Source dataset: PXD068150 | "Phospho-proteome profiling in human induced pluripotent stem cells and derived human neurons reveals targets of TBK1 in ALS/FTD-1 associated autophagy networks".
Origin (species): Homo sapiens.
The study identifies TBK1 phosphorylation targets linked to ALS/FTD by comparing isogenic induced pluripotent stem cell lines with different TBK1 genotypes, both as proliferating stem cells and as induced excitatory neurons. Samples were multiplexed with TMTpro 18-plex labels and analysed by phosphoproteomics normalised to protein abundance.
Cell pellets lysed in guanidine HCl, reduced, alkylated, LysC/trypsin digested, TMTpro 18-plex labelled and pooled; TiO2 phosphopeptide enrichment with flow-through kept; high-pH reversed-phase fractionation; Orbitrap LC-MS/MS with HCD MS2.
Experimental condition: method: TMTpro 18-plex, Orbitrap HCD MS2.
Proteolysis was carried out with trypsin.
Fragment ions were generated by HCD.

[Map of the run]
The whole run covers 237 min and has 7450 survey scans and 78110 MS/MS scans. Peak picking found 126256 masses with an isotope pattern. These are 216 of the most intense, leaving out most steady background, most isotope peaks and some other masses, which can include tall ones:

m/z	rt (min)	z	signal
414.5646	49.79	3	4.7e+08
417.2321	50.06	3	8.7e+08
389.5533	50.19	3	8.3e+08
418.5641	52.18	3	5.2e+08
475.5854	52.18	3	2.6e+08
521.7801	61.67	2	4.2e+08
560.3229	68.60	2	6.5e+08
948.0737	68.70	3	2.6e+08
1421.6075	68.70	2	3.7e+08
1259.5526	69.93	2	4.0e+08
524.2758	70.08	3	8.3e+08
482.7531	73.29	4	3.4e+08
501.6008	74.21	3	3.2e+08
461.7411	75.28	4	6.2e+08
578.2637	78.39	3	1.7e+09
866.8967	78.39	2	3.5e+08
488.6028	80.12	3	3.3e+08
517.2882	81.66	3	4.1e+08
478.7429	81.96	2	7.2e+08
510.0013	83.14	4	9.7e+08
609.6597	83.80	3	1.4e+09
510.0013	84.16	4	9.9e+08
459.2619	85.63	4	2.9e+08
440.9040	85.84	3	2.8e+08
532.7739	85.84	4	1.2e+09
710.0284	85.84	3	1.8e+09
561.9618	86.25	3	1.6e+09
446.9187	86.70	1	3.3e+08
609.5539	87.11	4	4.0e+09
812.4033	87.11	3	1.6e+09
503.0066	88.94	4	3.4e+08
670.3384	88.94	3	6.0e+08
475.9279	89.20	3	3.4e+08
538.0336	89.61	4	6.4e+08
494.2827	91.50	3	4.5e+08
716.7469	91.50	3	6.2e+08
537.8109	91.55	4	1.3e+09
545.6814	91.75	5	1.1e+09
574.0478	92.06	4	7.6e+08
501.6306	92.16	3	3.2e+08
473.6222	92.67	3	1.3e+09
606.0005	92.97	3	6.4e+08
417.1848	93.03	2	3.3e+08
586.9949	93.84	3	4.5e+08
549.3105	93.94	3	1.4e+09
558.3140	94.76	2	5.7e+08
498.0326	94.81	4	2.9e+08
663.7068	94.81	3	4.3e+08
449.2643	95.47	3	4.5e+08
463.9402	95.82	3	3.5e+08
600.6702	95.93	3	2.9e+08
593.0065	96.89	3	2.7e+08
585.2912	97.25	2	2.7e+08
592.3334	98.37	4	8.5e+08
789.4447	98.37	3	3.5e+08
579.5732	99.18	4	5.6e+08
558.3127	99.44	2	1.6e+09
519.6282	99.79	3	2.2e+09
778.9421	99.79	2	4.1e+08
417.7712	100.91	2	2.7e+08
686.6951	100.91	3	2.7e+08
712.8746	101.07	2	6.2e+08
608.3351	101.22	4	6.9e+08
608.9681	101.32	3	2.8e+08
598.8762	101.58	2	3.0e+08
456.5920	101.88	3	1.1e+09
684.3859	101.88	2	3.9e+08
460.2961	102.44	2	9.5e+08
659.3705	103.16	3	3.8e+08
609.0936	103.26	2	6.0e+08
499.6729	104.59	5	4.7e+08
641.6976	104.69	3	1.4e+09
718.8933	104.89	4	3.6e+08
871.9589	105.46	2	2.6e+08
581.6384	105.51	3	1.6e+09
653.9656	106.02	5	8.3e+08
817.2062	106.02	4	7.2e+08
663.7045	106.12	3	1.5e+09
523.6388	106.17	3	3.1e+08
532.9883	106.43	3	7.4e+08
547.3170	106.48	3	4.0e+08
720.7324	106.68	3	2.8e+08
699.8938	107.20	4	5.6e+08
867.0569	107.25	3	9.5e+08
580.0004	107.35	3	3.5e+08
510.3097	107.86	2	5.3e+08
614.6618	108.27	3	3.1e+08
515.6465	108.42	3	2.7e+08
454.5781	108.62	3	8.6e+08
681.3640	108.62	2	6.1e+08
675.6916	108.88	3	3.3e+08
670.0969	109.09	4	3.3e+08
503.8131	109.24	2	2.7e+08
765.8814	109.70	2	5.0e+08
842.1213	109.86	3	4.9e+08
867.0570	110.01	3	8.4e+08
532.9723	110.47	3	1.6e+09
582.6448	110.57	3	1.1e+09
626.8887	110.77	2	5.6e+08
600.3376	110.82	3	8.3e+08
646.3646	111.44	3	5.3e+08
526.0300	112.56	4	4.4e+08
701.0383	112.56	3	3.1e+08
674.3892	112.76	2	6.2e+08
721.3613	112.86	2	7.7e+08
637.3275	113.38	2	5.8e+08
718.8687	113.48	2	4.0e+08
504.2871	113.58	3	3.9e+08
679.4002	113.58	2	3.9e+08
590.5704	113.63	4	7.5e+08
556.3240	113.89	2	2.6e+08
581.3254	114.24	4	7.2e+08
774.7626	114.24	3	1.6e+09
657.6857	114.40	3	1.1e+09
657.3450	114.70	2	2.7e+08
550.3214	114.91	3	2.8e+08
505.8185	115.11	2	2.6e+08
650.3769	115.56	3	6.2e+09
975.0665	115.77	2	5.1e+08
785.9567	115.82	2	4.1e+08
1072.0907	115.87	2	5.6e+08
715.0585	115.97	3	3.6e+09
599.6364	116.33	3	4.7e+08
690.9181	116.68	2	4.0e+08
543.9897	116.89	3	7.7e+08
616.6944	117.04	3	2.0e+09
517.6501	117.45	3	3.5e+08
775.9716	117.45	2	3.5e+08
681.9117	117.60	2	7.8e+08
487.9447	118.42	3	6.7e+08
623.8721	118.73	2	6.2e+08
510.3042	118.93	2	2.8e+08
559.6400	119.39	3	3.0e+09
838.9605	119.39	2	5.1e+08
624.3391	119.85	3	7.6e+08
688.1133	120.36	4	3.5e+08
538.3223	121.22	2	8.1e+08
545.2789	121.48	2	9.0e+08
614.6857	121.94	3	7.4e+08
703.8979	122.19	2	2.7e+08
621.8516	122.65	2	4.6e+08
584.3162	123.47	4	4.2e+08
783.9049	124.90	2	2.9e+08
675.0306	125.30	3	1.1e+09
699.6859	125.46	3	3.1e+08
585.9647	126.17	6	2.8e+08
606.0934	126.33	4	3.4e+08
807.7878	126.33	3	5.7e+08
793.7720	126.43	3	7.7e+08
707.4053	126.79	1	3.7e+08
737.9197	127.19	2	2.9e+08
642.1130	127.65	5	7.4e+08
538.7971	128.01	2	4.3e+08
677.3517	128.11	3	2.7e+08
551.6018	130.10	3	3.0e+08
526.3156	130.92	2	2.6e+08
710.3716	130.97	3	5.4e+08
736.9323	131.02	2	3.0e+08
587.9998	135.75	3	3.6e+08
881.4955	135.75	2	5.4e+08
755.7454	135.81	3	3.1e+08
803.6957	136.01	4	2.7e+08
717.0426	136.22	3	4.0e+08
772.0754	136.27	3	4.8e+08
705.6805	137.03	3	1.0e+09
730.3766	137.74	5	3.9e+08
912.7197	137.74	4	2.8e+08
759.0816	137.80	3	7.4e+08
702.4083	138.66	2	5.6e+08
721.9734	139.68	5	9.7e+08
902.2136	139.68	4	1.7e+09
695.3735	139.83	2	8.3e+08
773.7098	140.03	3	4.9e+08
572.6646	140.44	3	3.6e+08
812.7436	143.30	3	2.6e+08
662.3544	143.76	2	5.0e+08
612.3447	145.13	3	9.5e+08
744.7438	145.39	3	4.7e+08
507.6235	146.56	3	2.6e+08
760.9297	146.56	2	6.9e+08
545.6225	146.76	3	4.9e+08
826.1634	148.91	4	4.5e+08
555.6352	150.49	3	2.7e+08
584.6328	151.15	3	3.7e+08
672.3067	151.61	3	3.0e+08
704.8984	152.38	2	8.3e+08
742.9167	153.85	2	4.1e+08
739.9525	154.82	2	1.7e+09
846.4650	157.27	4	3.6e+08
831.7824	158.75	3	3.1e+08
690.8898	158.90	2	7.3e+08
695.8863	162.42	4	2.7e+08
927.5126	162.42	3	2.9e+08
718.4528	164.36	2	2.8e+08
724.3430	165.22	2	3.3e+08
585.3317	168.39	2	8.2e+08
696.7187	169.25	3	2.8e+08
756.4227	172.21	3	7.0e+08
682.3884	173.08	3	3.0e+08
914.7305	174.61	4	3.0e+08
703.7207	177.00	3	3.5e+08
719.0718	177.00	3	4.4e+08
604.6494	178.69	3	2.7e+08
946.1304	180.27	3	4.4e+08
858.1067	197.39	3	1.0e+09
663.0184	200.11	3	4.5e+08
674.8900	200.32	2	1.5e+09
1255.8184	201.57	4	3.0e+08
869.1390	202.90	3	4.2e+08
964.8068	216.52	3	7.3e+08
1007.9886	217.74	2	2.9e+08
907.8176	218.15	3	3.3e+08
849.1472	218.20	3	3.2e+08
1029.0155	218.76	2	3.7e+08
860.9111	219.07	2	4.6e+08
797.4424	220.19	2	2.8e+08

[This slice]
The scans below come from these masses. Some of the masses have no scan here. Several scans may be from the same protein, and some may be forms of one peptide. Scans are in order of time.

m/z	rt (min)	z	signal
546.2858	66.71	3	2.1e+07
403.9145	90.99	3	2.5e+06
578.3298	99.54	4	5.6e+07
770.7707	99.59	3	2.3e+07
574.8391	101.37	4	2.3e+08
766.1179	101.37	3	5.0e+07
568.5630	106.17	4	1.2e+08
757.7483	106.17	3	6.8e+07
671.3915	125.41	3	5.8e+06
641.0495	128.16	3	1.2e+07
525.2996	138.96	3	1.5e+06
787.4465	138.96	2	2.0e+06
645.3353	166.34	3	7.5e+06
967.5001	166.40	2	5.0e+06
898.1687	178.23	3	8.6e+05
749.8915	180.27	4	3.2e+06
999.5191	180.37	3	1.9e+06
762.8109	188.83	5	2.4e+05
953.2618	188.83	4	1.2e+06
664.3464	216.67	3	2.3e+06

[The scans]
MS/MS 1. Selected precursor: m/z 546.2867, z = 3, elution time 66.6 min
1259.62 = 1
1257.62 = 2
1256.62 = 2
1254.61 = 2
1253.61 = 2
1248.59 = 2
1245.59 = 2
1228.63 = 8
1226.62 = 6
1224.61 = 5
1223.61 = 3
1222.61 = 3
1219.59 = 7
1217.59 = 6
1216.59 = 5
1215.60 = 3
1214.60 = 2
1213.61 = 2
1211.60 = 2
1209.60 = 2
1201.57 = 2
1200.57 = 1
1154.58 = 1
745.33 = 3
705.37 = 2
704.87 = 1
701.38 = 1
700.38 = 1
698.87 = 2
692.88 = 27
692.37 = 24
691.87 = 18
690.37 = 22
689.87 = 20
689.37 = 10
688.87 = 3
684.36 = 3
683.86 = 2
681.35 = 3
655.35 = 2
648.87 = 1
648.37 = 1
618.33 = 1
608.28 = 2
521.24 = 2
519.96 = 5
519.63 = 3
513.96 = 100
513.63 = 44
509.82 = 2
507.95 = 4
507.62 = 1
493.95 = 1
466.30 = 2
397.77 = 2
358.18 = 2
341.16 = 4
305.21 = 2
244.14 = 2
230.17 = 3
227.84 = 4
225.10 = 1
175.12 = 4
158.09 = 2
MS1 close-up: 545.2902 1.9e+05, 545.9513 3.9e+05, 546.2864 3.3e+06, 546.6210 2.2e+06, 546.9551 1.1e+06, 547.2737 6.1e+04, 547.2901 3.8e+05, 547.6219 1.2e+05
Labelled peaks: {"513.63": "p-H3PO4^3", "175.12": "y1", "745.33": "y6-H3PO4", "608.28": "y5-H3PO4", "521.24": "y4-H3PO4", "397.77": "b2^2", "509.82": "b4^2", "466.30": "b3^2", "305.21": "intact tag", "358.18": "y3-H3PO4", "158.09": "y1-NH3", "244.14": "y2-H3PO4", "648.87": "b6^2 13C", "648.37": "b6^2"}
Peptide call: (+304.21)-GK(+304.21)HSYNS(+79.97)R - 0.99

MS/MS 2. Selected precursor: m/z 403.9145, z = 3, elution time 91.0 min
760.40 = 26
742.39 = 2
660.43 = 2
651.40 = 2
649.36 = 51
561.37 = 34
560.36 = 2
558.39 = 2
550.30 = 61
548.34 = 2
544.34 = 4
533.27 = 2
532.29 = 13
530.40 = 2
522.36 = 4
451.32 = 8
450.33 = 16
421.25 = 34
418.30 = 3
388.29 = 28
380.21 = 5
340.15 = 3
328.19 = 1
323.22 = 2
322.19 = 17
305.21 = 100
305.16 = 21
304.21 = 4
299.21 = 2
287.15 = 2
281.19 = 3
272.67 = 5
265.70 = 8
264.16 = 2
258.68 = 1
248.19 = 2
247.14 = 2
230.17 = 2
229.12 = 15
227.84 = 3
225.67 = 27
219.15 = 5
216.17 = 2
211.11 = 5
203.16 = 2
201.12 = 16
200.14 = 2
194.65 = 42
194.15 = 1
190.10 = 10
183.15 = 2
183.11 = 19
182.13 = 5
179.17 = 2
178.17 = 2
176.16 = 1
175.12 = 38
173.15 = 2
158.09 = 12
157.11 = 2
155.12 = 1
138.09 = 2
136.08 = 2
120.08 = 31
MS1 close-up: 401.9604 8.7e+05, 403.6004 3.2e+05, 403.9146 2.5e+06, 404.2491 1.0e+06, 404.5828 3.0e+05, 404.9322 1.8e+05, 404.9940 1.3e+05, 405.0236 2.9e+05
Labelled peaks: {"305.21": "intact tag", "550.30": "y4", "649.36": "y5", "175.12": "y1", "421.25": "y3", "561.37": "b2", "120.08": "immonium F", "760.40": "y6-NH3", "305.16": "y2-NH3", "322.19": "y2", "201.12": "internal VE-CO", "229.12": "internal VE", "532.29": "y4-H2O", "158.09": "y1-NH3", "211.11": "internal VE-H2O", "219.15": "internal VF-CO", "272.67": "b2-NH3^2", "380.21": "y6-H2O^2", "544.34": "b2-NH3", "281.19": "b2^2", "247.14": "internal VF", "533.27": "y4-NH3", "660.43": "b3", "157.11": "y1-H2O", "328.19": "internal VEV"}
Peptide call: K(+304.21)QVEVFR - 0.75 / (+304.21)-KQVEVFR - 0.10
Localization is not certain.

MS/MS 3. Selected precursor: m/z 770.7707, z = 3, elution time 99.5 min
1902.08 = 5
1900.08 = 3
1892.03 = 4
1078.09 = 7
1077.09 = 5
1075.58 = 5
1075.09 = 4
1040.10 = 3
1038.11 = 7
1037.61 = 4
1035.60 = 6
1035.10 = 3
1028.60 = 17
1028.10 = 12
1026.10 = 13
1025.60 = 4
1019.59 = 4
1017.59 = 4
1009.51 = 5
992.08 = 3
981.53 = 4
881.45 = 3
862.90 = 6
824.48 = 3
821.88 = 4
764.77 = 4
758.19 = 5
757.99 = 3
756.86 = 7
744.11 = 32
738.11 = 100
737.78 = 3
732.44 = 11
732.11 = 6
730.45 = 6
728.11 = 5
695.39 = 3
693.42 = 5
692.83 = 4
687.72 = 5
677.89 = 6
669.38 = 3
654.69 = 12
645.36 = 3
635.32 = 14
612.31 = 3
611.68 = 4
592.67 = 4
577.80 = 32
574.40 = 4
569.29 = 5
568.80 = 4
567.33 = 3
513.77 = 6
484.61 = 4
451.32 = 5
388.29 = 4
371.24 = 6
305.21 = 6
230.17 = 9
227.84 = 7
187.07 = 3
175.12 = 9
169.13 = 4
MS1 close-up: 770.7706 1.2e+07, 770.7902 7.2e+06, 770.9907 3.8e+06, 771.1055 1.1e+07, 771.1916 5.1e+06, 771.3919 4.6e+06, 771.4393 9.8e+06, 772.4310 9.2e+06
Labelled peaks: {"738.11": "p-H3PO4^3", "730.45": "b4-H3PO4", "305.21": "intact tag", "693.42": "y3", "451.32": "y1", "764.77": "p-H2O^3", "574.40": "b2"}
Peptide call: (+304.21)-IRS(+79.97)SVEK(+304.21)ENQK(+304.21) - 0.45 / (+304.21)-IRSS(+79.97)VEK(+304.21)ENQK(+304.21) - 0.45
Localization is not certain.

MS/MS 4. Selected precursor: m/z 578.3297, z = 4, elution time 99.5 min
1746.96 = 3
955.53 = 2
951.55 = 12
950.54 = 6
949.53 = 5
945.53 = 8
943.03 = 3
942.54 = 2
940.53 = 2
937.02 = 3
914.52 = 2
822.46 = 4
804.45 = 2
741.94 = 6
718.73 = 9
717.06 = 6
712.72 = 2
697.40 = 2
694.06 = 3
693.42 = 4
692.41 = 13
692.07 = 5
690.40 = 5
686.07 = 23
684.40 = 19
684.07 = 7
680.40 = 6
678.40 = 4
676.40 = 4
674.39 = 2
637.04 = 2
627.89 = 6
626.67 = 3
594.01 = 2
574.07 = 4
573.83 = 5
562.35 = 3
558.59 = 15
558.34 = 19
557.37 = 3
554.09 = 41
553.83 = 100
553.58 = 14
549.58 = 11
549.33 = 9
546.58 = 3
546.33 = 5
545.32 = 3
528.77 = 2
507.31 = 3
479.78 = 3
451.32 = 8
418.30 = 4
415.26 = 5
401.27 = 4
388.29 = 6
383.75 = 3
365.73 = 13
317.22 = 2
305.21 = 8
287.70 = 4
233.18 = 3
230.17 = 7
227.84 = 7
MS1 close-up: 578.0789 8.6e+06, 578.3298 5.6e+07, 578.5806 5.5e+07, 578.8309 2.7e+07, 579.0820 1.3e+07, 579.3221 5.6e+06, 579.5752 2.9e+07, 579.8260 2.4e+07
Labelled peaks: {"553.83": "p-H3PO4^4", "554.09": "p-H3PO4^4 13C", "365.73": "b4-H3PO4^2", "692.41": "y6^2", "305.21": "intact tag", "451.32": "y1", "627.89": "y5^2", "741.94": "y7^2", "415.26": "b5-H3PO4^2", "573.83": "p-H2O^4", "822.46": "y4", "693.42": "y3", "287.70": "b2^2", "418.30": "b1", "676.40": "y3-NH3", "574.07": "p-NH3^4", "557.37": "b2-NH3", "479.78": "b6-H3PO4^2", "562.35": "y2-NH3", "528.77": "b6^2", "804.45": "y4-H2O"}
Peptide call: (+304.21)-IRSS(+79.97)VEK(+304.21)ENQK(+304.21) - 0.65 / (+304.21)-IRS(+79.97)SVEK(+304.21)ENQK(+304.21) - 0.35
Localization is not certain.

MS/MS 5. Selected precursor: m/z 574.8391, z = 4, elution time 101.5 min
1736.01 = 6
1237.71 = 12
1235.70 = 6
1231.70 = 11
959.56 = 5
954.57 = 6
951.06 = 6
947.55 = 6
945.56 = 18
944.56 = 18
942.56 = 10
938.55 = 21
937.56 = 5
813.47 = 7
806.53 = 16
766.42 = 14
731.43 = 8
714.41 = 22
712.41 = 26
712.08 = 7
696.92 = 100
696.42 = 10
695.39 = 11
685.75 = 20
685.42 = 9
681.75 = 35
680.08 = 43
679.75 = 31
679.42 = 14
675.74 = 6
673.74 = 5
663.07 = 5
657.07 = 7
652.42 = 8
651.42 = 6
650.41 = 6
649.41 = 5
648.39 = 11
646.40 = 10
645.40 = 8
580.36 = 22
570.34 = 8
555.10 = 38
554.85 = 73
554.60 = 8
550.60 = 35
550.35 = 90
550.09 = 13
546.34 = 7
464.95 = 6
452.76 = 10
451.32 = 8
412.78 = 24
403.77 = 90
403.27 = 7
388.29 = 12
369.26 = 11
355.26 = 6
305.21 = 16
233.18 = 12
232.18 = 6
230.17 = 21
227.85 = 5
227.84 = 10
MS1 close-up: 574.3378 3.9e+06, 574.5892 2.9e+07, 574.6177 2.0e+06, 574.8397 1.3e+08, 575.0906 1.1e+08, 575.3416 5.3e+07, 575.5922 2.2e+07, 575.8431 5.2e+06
Labelled peaks: {"696.92": "y7^2", "403.77": "b2-H3PO4^2", "550.35": "p-H3PO4^4", "550.60": "p-H3PO4^4 13C", "580.36": "y2", "806.53": "b2-H3PO4", "305.21": "intact tag", "766.42": "y4", "695.39": "y3", "369.26": "b1^2", "648.39": "y6^2", "452.76": "b2^2", "451.32": "y1", "731.43": "y8-H3PO4^2", "570.34": "p-H2O^4", "813.47": "internal PPK(+304.21)AD", "464.95": "y7^3"}
Peptide call: (+304.21)-K(+304.21)S(+79.97)PPK(+304.21)ADEK(+304.21) - 0.99

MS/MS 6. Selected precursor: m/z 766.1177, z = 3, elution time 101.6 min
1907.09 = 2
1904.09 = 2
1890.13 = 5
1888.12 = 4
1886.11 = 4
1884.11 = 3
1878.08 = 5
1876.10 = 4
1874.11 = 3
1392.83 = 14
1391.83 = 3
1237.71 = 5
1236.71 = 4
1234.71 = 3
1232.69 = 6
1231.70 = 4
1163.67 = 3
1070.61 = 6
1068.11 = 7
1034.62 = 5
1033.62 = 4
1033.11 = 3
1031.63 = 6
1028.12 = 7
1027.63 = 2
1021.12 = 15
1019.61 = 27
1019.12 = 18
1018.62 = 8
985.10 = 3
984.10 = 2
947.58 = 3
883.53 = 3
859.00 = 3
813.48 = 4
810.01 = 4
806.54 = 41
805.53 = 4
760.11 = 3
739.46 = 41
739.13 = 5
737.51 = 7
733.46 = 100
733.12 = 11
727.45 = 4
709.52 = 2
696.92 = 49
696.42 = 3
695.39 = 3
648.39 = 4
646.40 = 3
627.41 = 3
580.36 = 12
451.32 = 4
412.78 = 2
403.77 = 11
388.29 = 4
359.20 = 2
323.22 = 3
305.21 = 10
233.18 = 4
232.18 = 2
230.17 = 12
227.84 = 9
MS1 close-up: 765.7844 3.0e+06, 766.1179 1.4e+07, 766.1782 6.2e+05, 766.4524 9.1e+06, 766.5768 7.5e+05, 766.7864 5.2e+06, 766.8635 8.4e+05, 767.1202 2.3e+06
The same neutral mass as scan 5, at another charge and at about the same time. The peaks in common include scan 5's y1, y2, y3, y6^2 and y7^2.
Labelled peaks: {"733.46": "p-H3PO4^3", "696.92": "y7^2", "806.54": "b2-H3PO4", "1392.83": "y7", "580.36": "y2", "403.77": "b2-H3PO4^2", "305.21": "intact tag", "737.51": "b1", "648.39": "y6^2", "810.01": "b7-H3PO4^2", "451.32": "y1", "813.48": "internal PPK(+304.21)AD", "760.11": "p-H2O^3", "859.00": "b7^2", "695.39": "y3", "627.41": "internal PPK(+304.21)", "709.52": "a1"}
Peptide call: (+304.21)-K(+304.21)S(+79.97)PPK(+304.21)ADEK(+304.21) - 0.99

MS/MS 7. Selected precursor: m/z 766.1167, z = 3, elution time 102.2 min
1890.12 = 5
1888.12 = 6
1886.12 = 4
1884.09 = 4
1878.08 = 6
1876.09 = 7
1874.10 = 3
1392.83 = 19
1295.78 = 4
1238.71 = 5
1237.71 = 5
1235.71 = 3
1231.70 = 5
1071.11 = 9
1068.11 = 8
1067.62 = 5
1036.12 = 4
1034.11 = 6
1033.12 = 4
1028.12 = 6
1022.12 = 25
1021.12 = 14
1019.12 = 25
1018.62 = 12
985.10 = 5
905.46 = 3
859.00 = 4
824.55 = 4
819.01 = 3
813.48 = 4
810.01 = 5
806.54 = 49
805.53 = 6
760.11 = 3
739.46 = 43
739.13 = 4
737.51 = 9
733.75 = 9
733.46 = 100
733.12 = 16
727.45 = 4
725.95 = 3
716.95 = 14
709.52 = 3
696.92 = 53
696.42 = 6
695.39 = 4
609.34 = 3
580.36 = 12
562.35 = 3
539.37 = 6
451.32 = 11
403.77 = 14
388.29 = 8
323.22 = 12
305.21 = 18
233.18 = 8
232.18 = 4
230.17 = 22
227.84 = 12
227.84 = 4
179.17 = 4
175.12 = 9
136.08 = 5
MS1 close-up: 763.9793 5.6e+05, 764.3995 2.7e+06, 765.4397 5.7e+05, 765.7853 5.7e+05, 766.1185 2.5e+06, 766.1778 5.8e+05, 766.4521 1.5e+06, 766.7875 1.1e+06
The same neutral mass as scan 5, at another charge. Recurring here: scan 5's y1, y2, y3 and y7^2.
Labelled peaks: {"733.46": "p-H3PO4^3", "696.92": "y7^2", "806.54": "b2-H3PO4", "1392.83": "y7", "305.21": "intact tag", "403.77": "b2-H3PO4^2", "580.36": "y2", "451.32": "y1", "737.51": "b1", "810.01": "b7-H3PO4^2", "695.39": "y3", "1295.78": "y6", "859.00": "b7^2", "813.48": "internal PPK(+304.21)AD", "709.52": "a1", "760.11": "p-H2O^3", "562.35": "y2-H2O"}
Peptide call: (+304.21)-K(+304.21)S(+79.97)PPK(+304.21)ADEK(+304.21) - 0.98

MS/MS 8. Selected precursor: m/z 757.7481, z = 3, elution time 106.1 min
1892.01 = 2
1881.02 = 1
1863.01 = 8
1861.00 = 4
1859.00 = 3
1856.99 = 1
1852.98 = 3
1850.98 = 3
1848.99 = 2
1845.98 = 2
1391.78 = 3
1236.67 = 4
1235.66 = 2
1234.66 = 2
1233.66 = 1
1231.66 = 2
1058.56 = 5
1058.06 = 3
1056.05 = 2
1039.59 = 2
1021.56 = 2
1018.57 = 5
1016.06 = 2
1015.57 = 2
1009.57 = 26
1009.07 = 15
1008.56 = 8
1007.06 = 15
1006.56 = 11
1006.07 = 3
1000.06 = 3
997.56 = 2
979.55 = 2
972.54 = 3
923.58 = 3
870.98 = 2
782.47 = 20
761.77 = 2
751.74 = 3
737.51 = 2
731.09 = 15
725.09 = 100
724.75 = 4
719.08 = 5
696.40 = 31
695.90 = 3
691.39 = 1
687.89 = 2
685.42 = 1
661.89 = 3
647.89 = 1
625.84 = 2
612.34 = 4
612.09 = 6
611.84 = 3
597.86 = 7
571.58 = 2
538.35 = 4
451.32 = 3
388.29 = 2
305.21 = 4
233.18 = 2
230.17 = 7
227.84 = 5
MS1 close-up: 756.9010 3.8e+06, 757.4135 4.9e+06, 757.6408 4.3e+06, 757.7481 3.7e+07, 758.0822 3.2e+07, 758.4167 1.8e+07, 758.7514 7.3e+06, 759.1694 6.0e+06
Labelled peaks: {"725.09": "p-H3PO4^3", "696.40": "b7-H3PO4^2", "782.47": "y4", "597.86": "b5^2", "538.35": "y2", "305.21": "intact tag", "451.32": "y1", "923.58": "b3", "661.89": "b6^2", "751.74": "p-H2O^3", "1391.78": "b7-H3PO4", "979.55": "y6-H3PO4", "625.84": "y8-H3PO4^2", "737.51": "b1", "685.42": "y3"}
Peptide call: (+304.21)-K(+304.21)ADRDQS(+79.97)PFSK(+304.21) - 0.99

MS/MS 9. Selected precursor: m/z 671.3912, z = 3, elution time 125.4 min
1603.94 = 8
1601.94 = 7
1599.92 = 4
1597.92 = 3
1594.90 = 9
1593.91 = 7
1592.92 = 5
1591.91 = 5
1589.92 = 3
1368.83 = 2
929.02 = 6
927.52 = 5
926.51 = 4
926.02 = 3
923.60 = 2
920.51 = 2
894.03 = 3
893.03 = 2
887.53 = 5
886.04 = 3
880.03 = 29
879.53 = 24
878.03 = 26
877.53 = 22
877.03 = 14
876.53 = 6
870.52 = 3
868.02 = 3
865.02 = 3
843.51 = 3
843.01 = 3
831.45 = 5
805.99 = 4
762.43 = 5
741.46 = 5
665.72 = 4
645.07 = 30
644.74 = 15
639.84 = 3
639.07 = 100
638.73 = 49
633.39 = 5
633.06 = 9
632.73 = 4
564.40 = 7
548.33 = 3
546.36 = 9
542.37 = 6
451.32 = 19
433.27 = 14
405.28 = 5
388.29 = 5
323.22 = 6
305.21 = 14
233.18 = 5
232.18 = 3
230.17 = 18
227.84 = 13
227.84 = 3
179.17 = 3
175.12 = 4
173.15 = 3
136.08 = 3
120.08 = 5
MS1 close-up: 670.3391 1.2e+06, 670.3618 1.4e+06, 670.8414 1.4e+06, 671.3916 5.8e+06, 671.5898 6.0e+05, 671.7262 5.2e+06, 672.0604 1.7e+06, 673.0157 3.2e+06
Labelled peaks: {"639.07": "p-H3PO4^3 13C", "638.73": "p-H3PO4^3", "451.32": "y1", "305.21": "intact tag", "433.27": "b1", "546.36": "b2", "564.40": "y2", "542.37": "y4^2", "633.39": "b3", "741.46": "y8-H3PO4^2", "831.45": "b5-H3PO4", "762.43": "b4", "405.28": "a1", "665.72": "p-NH3^3", "1368.83": "y7-H3PO4"}
Peptide call: (+304.21)-QLSES(+79.97)SK(+304.21)LK(+304.21) - 0.95

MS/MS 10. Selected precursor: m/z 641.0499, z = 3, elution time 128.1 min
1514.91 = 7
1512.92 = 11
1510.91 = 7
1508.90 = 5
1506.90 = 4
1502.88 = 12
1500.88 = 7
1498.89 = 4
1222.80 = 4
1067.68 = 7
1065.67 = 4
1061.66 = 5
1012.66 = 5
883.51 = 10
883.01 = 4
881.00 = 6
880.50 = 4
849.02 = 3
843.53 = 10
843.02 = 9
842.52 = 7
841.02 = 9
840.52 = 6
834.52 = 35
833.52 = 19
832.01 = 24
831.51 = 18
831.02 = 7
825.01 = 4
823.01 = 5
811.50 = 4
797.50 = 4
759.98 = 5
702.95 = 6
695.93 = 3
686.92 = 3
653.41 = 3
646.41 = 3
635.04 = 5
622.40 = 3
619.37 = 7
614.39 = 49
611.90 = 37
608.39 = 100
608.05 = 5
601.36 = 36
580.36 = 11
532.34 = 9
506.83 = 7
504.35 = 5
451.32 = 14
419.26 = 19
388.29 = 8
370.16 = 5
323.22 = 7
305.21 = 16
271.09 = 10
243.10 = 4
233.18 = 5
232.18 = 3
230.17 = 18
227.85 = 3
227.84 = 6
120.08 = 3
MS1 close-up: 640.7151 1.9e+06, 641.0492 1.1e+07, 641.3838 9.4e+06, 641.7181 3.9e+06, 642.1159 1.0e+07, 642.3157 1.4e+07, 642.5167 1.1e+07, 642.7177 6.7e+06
Labelled peaks: {"608.39": "p-H3PO4^3", "611.90": "y5^2", "601.36": "b3-H3PO4", "419.26": "b1", "305.21": "intact tag", "451.32": "y1", "1502.88": "y7", "580.36": "y2", "532.34": "b2", "506.83": "y3^2", "702.95": "y7-H3PO4^2", "635.04": "p-H2O^3", "504.35": "a2", "1012.66": "y3", "811.50": "b5-H3PO4", "1222.80": "y5", "646.41": "y6-H3PO4^2", "686.92": "b7-H3PO4^2", "622.40": "b6-H3PO4^2"}
Peptide call: (+304.21)-NIS(+79.97)PIK(+304.21)EK(+304.21) - 0.99

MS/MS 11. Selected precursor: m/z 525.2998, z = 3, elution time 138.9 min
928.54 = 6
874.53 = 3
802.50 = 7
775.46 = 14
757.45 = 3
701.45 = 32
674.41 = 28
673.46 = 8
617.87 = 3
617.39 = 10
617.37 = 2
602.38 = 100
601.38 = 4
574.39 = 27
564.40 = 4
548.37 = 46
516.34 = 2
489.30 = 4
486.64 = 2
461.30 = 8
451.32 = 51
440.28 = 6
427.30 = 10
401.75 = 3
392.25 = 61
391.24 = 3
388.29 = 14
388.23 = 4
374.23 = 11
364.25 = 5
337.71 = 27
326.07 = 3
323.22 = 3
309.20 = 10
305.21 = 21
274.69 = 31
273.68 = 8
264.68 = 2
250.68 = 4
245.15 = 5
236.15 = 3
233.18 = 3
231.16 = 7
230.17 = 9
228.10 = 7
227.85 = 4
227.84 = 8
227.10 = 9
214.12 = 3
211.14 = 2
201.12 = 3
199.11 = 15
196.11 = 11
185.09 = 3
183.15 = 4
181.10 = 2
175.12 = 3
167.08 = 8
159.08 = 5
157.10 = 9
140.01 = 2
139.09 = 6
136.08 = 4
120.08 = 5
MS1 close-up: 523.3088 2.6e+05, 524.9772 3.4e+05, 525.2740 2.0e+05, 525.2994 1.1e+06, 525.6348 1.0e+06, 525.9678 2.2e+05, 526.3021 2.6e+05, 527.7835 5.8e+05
Labelled peaks: {"602.38": "b3", "392.25": "b1", "451.32": "y1", "548.37": "y2", "701.45": "b4", "274.69": "y2^2", "674.41": "y4-H3PO4", "337.71": "y4-H3PO4^2", "574.39": "a3", "305.21": "intact tag", "775.46": "y5-H3PO4", "309.20": "y3-H3PO4^2", "617.39": "y3-H3PO4", "673.46": "a4", "461.30": "a2", "802.50": "b5", "928.54": "b7-H3PO4", "364.25": "a1", "159.08": "internal TG", "489.30": "b2", "388.23": "y5-H3PO4^2", "183.15": "internal PL-CO", "201.12": "internal VT", "874.53": "y6-H3PO4", "326.07": "internal TGS(+79.97)", "211.14": "internal PL"}
Peptide call: (+304.21)-SPLVTGS(+79.97)PK(+304.21) - 0.99

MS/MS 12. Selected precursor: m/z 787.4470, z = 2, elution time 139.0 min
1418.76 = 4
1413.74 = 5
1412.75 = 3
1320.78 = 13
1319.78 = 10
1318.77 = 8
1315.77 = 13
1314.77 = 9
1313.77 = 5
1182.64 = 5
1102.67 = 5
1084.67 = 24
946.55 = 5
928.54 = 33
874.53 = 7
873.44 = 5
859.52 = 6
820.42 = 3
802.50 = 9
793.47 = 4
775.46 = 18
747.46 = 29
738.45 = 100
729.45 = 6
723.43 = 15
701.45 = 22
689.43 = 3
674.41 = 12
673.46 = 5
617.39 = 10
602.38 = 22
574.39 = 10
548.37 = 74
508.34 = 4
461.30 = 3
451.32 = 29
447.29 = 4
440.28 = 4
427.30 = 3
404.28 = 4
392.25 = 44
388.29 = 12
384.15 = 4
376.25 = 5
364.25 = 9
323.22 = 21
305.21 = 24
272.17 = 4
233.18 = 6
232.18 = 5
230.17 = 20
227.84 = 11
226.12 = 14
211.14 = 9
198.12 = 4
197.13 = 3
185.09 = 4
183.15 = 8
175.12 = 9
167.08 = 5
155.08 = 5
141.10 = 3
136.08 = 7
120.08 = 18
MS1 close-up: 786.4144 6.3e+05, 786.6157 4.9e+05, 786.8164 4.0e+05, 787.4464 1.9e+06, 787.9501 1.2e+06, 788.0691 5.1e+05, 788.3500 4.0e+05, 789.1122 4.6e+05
The same neutral mass as scan 11, at another charge and at about the same time. The peaks in common include that scan's b1, b3, b4, b5, y1 and y2.
Labelled peaks: {"738.45": "p-H3PO4^2", "548.37": "y2", "392.25": "b1", "928.54": "b7-H3PO4", "451.32": "y1", "1084.67": "y8-H3PO4", "305.21": "intact tag", "701.45": "b4", "602.38": "b3", "775.46": "y5-H3PO4", "674.41": "y4-H3PO4", "617.39": "y3-H3PO4", "574.39": "a3", "364.25": "a1", "211.14": "internal PL", "802.50": "b5", "183.15": "internal PL-CO", "874.53": "y6-H3PO4", "859.52": "b6", "1182.64": "y8", "673.46": "a4", "873.44": "y5", "461.30": "a2"}
Peptide call: (+304.21)-SPLVTGS(+79.97)PK(+304.21) - 0.99

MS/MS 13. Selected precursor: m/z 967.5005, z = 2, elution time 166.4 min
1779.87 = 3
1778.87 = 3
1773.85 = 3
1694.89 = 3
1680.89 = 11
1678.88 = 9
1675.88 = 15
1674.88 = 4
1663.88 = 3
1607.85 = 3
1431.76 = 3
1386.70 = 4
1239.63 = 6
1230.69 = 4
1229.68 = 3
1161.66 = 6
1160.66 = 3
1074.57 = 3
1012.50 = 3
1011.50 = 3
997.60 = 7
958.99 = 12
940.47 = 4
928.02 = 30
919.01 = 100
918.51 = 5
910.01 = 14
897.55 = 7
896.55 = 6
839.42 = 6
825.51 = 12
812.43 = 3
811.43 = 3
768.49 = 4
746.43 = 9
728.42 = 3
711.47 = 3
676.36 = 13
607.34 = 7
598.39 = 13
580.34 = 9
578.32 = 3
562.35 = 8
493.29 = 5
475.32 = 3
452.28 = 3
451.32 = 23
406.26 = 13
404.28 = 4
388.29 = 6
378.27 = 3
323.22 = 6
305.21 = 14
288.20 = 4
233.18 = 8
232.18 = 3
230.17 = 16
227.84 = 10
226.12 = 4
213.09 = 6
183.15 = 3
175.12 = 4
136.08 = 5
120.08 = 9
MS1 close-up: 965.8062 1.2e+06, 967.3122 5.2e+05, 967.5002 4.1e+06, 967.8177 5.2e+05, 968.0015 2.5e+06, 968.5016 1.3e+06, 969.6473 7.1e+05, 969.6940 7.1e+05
Labelled peaks: {"451.32": "y1", "305.21": "intact tag", "598.39": "y2", "676.36": "b4-H3PO4", "406.26": "b1", "825.51": "y5", "120.08": "immonium F", "607.34": "b3", "997.60": "y7", "896.55": "y6", "839.42": "b5-H3PO4", "493.29": "b2", "918.51": "p-H3PO4^2", "136.08": "immonium Y", "768.49": "y4", "940.47": "b6-H3PO4", "1230.69": "y9-H3PO4 13C", "711.47": "y3", "1160.66": "y8", "1012.50": "b7-H3PO4 13C", "1229.68": "y9-H3PO4", "1011.50": "b7-H3PO4", "378.27": "a1"}
Peptide call: (+304.21)-TSNS(+79.97)YTAGGLFK(+304.21) - 0.99

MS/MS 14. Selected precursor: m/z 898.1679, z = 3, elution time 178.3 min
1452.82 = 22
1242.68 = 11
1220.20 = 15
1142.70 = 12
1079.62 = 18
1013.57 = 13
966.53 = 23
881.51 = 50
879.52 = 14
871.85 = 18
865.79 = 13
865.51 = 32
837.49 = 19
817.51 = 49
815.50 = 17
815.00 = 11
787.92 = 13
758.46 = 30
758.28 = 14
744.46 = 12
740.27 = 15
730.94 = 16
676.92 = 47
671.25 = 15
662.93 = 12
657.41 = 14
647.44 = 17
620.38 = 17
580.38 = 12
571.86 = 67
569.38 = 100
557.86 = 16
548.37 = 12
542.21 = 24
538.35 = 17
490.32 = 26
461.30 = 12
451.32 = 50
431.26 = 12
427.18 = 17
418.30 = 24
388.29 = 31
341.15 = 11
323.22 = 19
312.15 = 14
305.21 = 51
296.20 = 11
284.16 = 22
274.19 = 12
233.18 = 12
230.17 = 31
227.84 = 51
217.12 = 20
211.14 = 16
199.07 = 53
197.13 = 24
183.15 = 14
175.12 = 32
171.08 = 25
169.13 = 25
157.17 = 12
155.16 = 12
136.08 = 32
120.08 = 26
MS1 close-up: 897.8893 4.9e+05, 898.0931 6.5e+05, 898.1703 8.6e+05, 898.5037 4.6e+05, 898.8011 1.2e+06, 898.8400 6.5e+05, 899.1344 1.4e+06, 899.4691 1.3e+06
Labelled peaks: {"569.38": "y5", "571.86": "b4^2", "305.21": "intact tag", "676.92": "b6^2", "175.12": "y1", "865.51": "p-H3PO4^3", "136.08": "immonium Y", "758.46": "b7^2", "490.32": "b3^2", "418.30": "b1", "966.53": "y10-H3PO4", "1452.82": "y14-H3PO4", "837.49": "y9-H3PO4", "1079.62": "y11-H3PO4", "815.50": "b8^2 13C", "620.38": "b5^2", "879.52": "b9^2", "1013.57": "b13-H3PO4^2", "274.19": "y2", "1142.70": "b4", "1242.68": "y12-H3PO4", "815.00": "b8^2", "296.20": "internal PVV"}
Peptide call: (+304.21)-IK(+304.21)EYPLYIEGGAT(+79.97)PVVVR - 0.99

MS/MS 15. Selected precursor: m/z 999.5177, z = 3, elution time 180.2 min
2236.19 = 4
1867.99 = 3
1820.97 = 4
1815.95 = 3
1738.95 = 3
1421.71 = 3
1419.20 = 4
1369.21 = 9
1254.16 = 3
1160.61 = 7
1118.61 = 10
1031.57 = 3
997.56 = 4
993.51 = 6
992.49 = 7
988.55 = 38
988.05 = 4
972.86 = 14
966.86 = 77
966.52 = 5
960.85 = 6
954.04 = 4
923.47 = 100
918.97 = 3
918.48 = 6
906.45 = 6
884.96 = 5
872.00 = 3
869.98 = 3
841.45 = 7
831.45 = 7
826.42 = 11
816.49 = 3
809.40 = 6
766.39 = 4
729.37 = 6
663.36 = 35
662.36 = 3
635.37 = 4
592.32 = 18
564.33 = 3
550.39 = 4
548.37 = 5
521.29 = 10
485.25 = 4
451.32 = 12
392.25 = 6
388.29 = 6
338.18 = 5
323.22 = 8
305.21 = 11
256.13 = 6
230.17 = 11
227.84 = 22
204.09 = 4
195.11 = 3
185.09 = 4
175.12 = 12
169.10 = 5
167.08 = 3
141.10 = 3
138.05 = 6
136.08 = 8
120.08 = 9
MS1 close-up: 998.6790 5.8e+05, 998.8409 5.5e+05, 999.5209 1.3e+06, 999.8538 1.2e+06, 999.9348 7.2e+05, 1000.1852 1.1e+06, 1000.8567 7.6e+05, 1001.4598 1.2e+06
Labelled peaks: {"923.47": "y7", "966.86": "p-H3PO4^3", "988.55": "b15-H3PO4^2", "663.36": "b4", "592.32": "b3", "175.12": "y1", "826.42": "y6", "305.21": "intact tag", "521.29": "b2", "1118.61": "y18-H3PO4^2", "120.08": "immonium F", "136.08": "immonium Y", "992.49": "y8-H3PO4", "1160.61": "b9", "831.45": "b6", "256.13": "internal PAS", "809.40": "y6-NH3", "918.48": "b7", "729.37": "y5", "906.45": "y7-NH3", "392.25": "b1", "993.51": "p-H2O^3", "169.10": "internal AP", "338.18": "y2", "954.04": "b14^2", "635.37": "a4", "485.25": "y3", "2236.19": "y18-H3PO4", "141.10": "internal AP-CO", "195.11": "internal PP", "564.33": "a3", "869.98": "y13-H3PO4^2", "1738.95": "y13-H3PO4", "1867.99": "y14-H3PO4", "918.97": "y13^2", "1254.16": "y21-H3PO4^2", "1031.57": "b8"}
Peptide call: (+304.21)-SEAAPASLEGGSLK(+304.21)S(+79.97)PPPFFYR - 0.99

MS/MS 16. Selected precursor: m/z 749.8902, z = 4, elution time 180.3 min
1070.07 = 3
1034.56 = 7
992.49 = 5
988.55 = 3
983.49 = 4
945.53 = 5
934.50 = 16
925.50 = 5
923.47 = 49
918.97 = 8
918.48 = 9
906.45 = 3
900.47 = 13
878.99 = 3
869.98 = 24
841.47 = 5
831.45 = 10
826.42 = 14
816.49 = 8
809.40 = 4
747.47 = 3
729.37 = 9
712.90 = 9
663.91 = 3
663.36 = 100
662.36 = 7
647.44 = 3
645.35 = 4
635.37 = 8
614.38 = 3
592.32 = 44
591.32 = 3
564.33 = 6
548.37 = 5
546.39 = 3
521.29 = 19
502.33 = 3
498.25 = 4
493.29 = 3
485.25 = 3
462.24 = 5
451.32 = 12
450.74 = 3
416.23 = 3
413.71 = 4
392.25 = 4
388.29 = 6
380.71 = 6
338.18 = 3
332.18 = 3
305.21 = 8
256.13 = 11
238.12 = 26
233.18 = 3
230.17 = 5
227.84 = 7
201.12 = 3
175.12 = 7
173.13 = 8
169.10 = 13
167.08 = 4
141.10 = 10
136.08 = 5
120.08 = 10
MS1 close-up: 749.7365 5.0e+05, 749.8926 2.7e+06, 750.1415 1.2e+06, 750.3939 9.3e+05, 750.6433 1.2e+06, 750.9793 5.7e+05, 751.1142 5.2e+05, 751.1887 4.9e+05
Same neutral mass as scan 15, at another charge and at about the same time. Recurring here: that scan's b7, y1, y2, y3, y5, y6, y7 and y13^2.
Labelled peaks: {"663.36": "b4", "923.47": "y7", "592.32": "b3", "238.12": "internal PAS-H2O", "869.98": "y13-H3PO4^2", "521.29": "b2", "934.50": "y14-H3PO4^2", "826.42": "y6", "900.47": "b7-H2O", "169.10": "internal AP", "256.13": "internal PAS", "120.08": "immonium F", "141.10": "internal AP-CO", "831.45": "b6", "729.37": "y5", "918.48": "b7", "712.90": "y9-H3PO4^2", "635.37": "a4", "305.21": "intact tag", "173.13": "internal SL-CO", "918.97": "y13^2", "175.12": "y1", "1034.56": "y16-H3PO4^2", "564.33": "a3", "841.47": "y12-H3PO4^2", "945.53": "b14-NH3^2", "992.49": "y8-H3PO4", "462.24": "y7^2", "136.08": "immonium Y", "645.35": "b4-H2O", "809.40": "y6-NH3", "413.71": "y6^2", "392.25": "b1", "983.49": "y14^2", "498.25": "internal PASLE", "485.25": "y3", "201.12": "internal SL", "1070.07": "y17-H3PO4^2", "493.29": "a2", "906.45": "y7-NH3", "988.55": "b15-H3PO4^2", "546.39": "internal LK(+304.21)", "338.18": "y2"}
Peptide call: (+304.21)-SEAAPASLEGGSLK(+304.21)S(+79.97)PPPFFYR - 0.98

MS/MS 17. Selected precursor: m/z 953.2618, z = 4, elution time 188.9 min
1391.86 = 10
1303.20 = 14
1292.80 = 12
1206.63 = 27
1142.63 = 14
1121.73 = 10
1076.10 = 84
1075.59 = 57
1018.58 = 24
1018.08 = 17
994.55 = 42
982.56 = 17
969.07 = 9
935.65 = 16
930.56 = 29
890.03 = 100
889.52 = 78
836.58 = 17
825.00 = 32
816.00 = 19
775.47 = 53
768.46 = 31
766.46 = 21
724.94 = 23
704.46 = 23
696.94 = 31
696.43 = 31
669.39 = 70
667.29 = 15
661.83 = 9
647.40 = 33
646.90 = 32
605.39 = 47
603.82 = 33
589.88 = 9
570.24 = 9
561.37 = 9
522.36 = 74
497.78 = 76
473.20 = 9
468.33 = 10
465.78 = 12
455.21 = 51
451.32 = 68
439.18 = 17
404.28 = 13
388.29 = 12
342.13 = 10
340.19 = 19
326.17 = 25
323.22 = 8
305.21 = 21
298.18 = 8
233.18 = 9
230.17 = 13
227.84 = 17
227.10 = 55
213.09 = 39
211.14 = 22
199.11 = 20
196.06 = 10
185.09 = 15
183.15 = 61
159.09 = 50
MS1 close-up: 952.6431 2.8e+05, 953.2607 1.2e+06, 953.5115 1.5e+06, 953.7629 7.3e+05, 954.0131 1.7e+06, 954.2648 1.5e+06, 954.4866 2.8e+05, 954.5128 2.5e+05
Labelled peaks: {"890.03": "b11^2 13C", "1076.10": "b14^2 13C", "889.52": "b11^2", "497.78": "y6^2", "522.36": "y2", "669.39": "y3", "451.32": "y1", "183.15": "internal PI-CO", "1075.59": "b14^2", "227.10": "internal PE", "775.47": "b9^2", "455.21": "internal DPIE", "159.09": "immonium W", "605.39": "y3-CH4SO", "994.55": "y6", "213.09": "internal DP", "603.82": "y8^2", "647.40": "b6^2 13C", "646.90": "b6^2", "825.00": "b10^2", "696.94": "b7^2 13C", "696.43": "b7^2", "768.46": "y4", "930.56": "y6-CH4SO", "1206.63": "y8", "326.17": "internal DPI", "1018.58": "b13^2 13C", "724.94": "b8^2", "704.46": "y4-CH4SO", "211.14": "internal PI", "766.46": "b9-H2O^2", "305.21": "intact tag", "199.11": "internal PE-CO", "340.19": "internal PIE", "816.00": "b10-H2O^2", "982.56": "b12^2", "1018.08": "b13^2", "439.18": "internal PDPE", "836.58": "b2", "935.65": "b3", "667.29": "internal PIEDPD", "185.09": "internal DP-CO", "1142.63": "y8-CH4SO", "404.28": "b1", "465.78": "y6-CH4SO^2", "1292.80": "b6", "1391.86": "b7", "342.13": "internal EDP", "468.33": "b3^2", "1121.73": "b4", "473.20": "internal PEVM(+15.99)", "589.88": "b5^2", "561.37": "b4^2"}
Peptide call: (+304.21)-VK(+304.21)VWGNVGTVEWADPIEDPDPEVM(+15.99)AK(+304.21) - 0.99

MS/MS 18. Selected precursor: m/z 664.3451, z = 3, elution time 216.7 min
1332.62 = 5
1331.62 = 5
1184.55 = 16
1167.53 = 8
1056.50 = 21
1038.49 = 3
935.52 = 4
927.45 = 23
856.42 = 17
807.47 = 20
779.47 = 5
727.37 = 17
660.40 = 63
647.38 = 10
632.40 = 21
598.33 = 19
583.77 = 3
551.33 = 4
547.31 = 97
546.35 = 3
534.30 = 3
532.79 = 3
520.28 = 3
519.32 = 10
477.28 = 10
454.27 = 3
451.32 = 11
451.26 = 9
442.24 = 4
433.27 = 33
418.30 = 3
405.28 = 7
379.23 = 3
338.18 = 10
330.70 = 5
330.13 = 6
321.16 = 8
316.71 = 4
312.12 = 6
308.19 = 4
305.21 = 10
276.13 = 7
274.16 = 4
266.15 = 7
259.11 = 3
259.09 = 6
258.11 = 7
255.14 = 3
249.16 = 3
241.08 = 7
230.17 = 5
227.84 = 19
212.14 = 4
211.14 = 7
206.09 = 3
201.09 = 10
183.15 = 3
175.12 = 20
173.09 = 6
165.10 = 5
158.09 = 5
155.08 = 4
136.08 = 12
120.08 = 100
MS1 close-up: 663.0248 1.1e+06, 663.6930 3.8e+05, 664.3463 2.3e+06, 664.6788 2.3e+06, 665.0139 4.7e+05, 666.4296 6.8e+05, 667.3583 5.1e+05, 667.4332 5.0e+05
Labelled peaks: {"120.08": "immonium F", "547.31": "b2", "660.40": "b3", "433.27": "b1", "927.45": "y7", "1056.50": "y8", "632.40": "a3", "175.12": "y1", "807.47": "b4", "598.33": "y4", "727.37": "y5", "856.42": "y6", "1184.55": "y9", "136.08": "immonium Y", "519.32": "a2", "338.18": "y2", "305.21": "intact tag", "201.09": "internal EA", "451.26": "y3", "1167.53": "y9-NH3", "321.16": "y2-NH3", "241.08": "internal EE-H2O", "258.11": "internal QE", "276.13": "internal FQ", "405.28": "a1", "312.12": "internal EAE-H2O", "259.09": "internal EE", "330.13": "internal EAE", "173.09": "internal EA-CO", "1332.62": "y10 13C", "779.47": "a4", "158.09": "y1-NH3", "1331.62": "y10", "935.52": "b5", "1038.49": "y8-H2O", "583.77": "y9-H2O^2"}
Peptide call: (+304.21)-QNLFQEAEEFLYR - 0.99

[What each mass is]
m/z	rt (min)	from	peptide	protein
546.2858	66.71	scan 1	(+304.21)-GK(+304.21)HSYNS(+79.97)R	PPIG
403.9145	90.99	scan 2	K(+304.21)QVEVFR (site uncertain)	PSME2
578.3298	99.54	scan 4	(+304.21)-IRSS(+79.97)VEK(+304.21)ENQK(+304.21) (site uncertain)	PPIG
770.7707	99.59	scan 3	(+304.21)-IRS(+79.97)SVEK(+304.21)ENQK(+304.21) (site uncertain)	PPIG
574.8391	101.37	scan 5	(+304.21)-K(+304.21)S(+79.97)PPK(+304.21)ADEK(+304.21)	PPIG
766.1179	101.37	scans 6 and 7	(+304.21)-K(+304.21)S(+79.97)PPK(+304.21)ADEK(+304.21)	PPIG
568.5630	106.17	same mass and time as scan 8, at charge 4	(+304.21)-K(+304.21)ADRDQS(+79.97)PFSK(+304.21)	PPIG
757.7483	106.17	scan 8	(+304.21)-K(+304.21)ADRDQS(+79.97)PFSK(+304.21)	PPIG
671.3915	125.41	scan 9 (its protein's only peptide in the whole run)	(+304.21)-QLSES(+79.97)SK(+304.21)LK(+304.21)	C2CD2 (rests on one peptide)
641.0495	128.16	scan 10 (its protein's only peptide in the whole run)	(+304.21)-NIS(+79.97)PIK(+304.21)EK(+304.21)	ZNF382 (rests on one peptide)
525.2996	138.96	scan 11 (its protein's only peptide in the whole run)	(+304.21)-SPLVTGS(+79.97)PK(+304.21)	MN1 (rests on one peptide)
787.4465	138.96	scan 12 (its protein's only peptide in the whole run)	(+304.21)-SPLVTGS(+79.97)PK(+304.21)	MN1 (rests on one peptide)
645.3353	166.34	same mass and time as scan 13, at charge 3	(+304.21)-TSNS(+79.97)YTAGGLFK(+304.21)	FRMD4A
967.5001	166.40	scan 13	(+304.21)-TSNS(+79.97)YTAGGLFK(+304.21)	FRMD4A
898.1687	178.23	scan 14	(+304.21)-IK(+304.21)EYPLYIEGGAT(+79.97)PVVVR	FRMD4A
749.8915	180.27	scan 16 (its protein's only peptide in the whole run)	(+304.21)-SEAAPASLEGGSLK(+304.21)S(+79.97)PPPFFYR	SSH1 (rests on one peptide)
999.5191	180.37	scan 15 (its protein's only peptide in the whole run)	(+304.21)-SEAAPASLEGGSLK(+304.21)S(+79.97)PPPFFYR	SSH1 (rests on one peptide)
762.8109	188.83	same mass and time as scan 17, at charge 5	(+304.21)-VK(+304.21)VWGNVGTVEWADPIEDPDPEVM(+15.99)AK(+304.21)	SYNCRIP
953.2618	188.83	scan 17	(+304.21)-VK(+304.21)VWGNVGTVEWADPIEDPDPEVM(+15.99)AK(+304.21)	SYNCRIP
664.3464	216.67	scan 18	(+304.21)-QNLFQEAEEFLYR	PSME2

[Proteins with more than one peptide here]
- Scans 1, 3, 4, 5, 6, 7 and 8: 4 peptides of Peptidyl-prolyl cis-trans isomerase G (PPIG, Q13427). These scans cover residues 289-297, 554-561, 681-691 and 714-724 of its 754 residues.
- Scans 2 and 18: 2 peptides of Proteasome activator complex subunit 2 (PSME2, Q9UL46). These scans cover residues 15-34 of its 239 residues.
- Scans 13 and 14: 2 peptides of FERM domain-containing protein 4A (FRMD4A, Q9P2Q2). These scans cover residues 834-851 and 869-880 of its 1039 residues.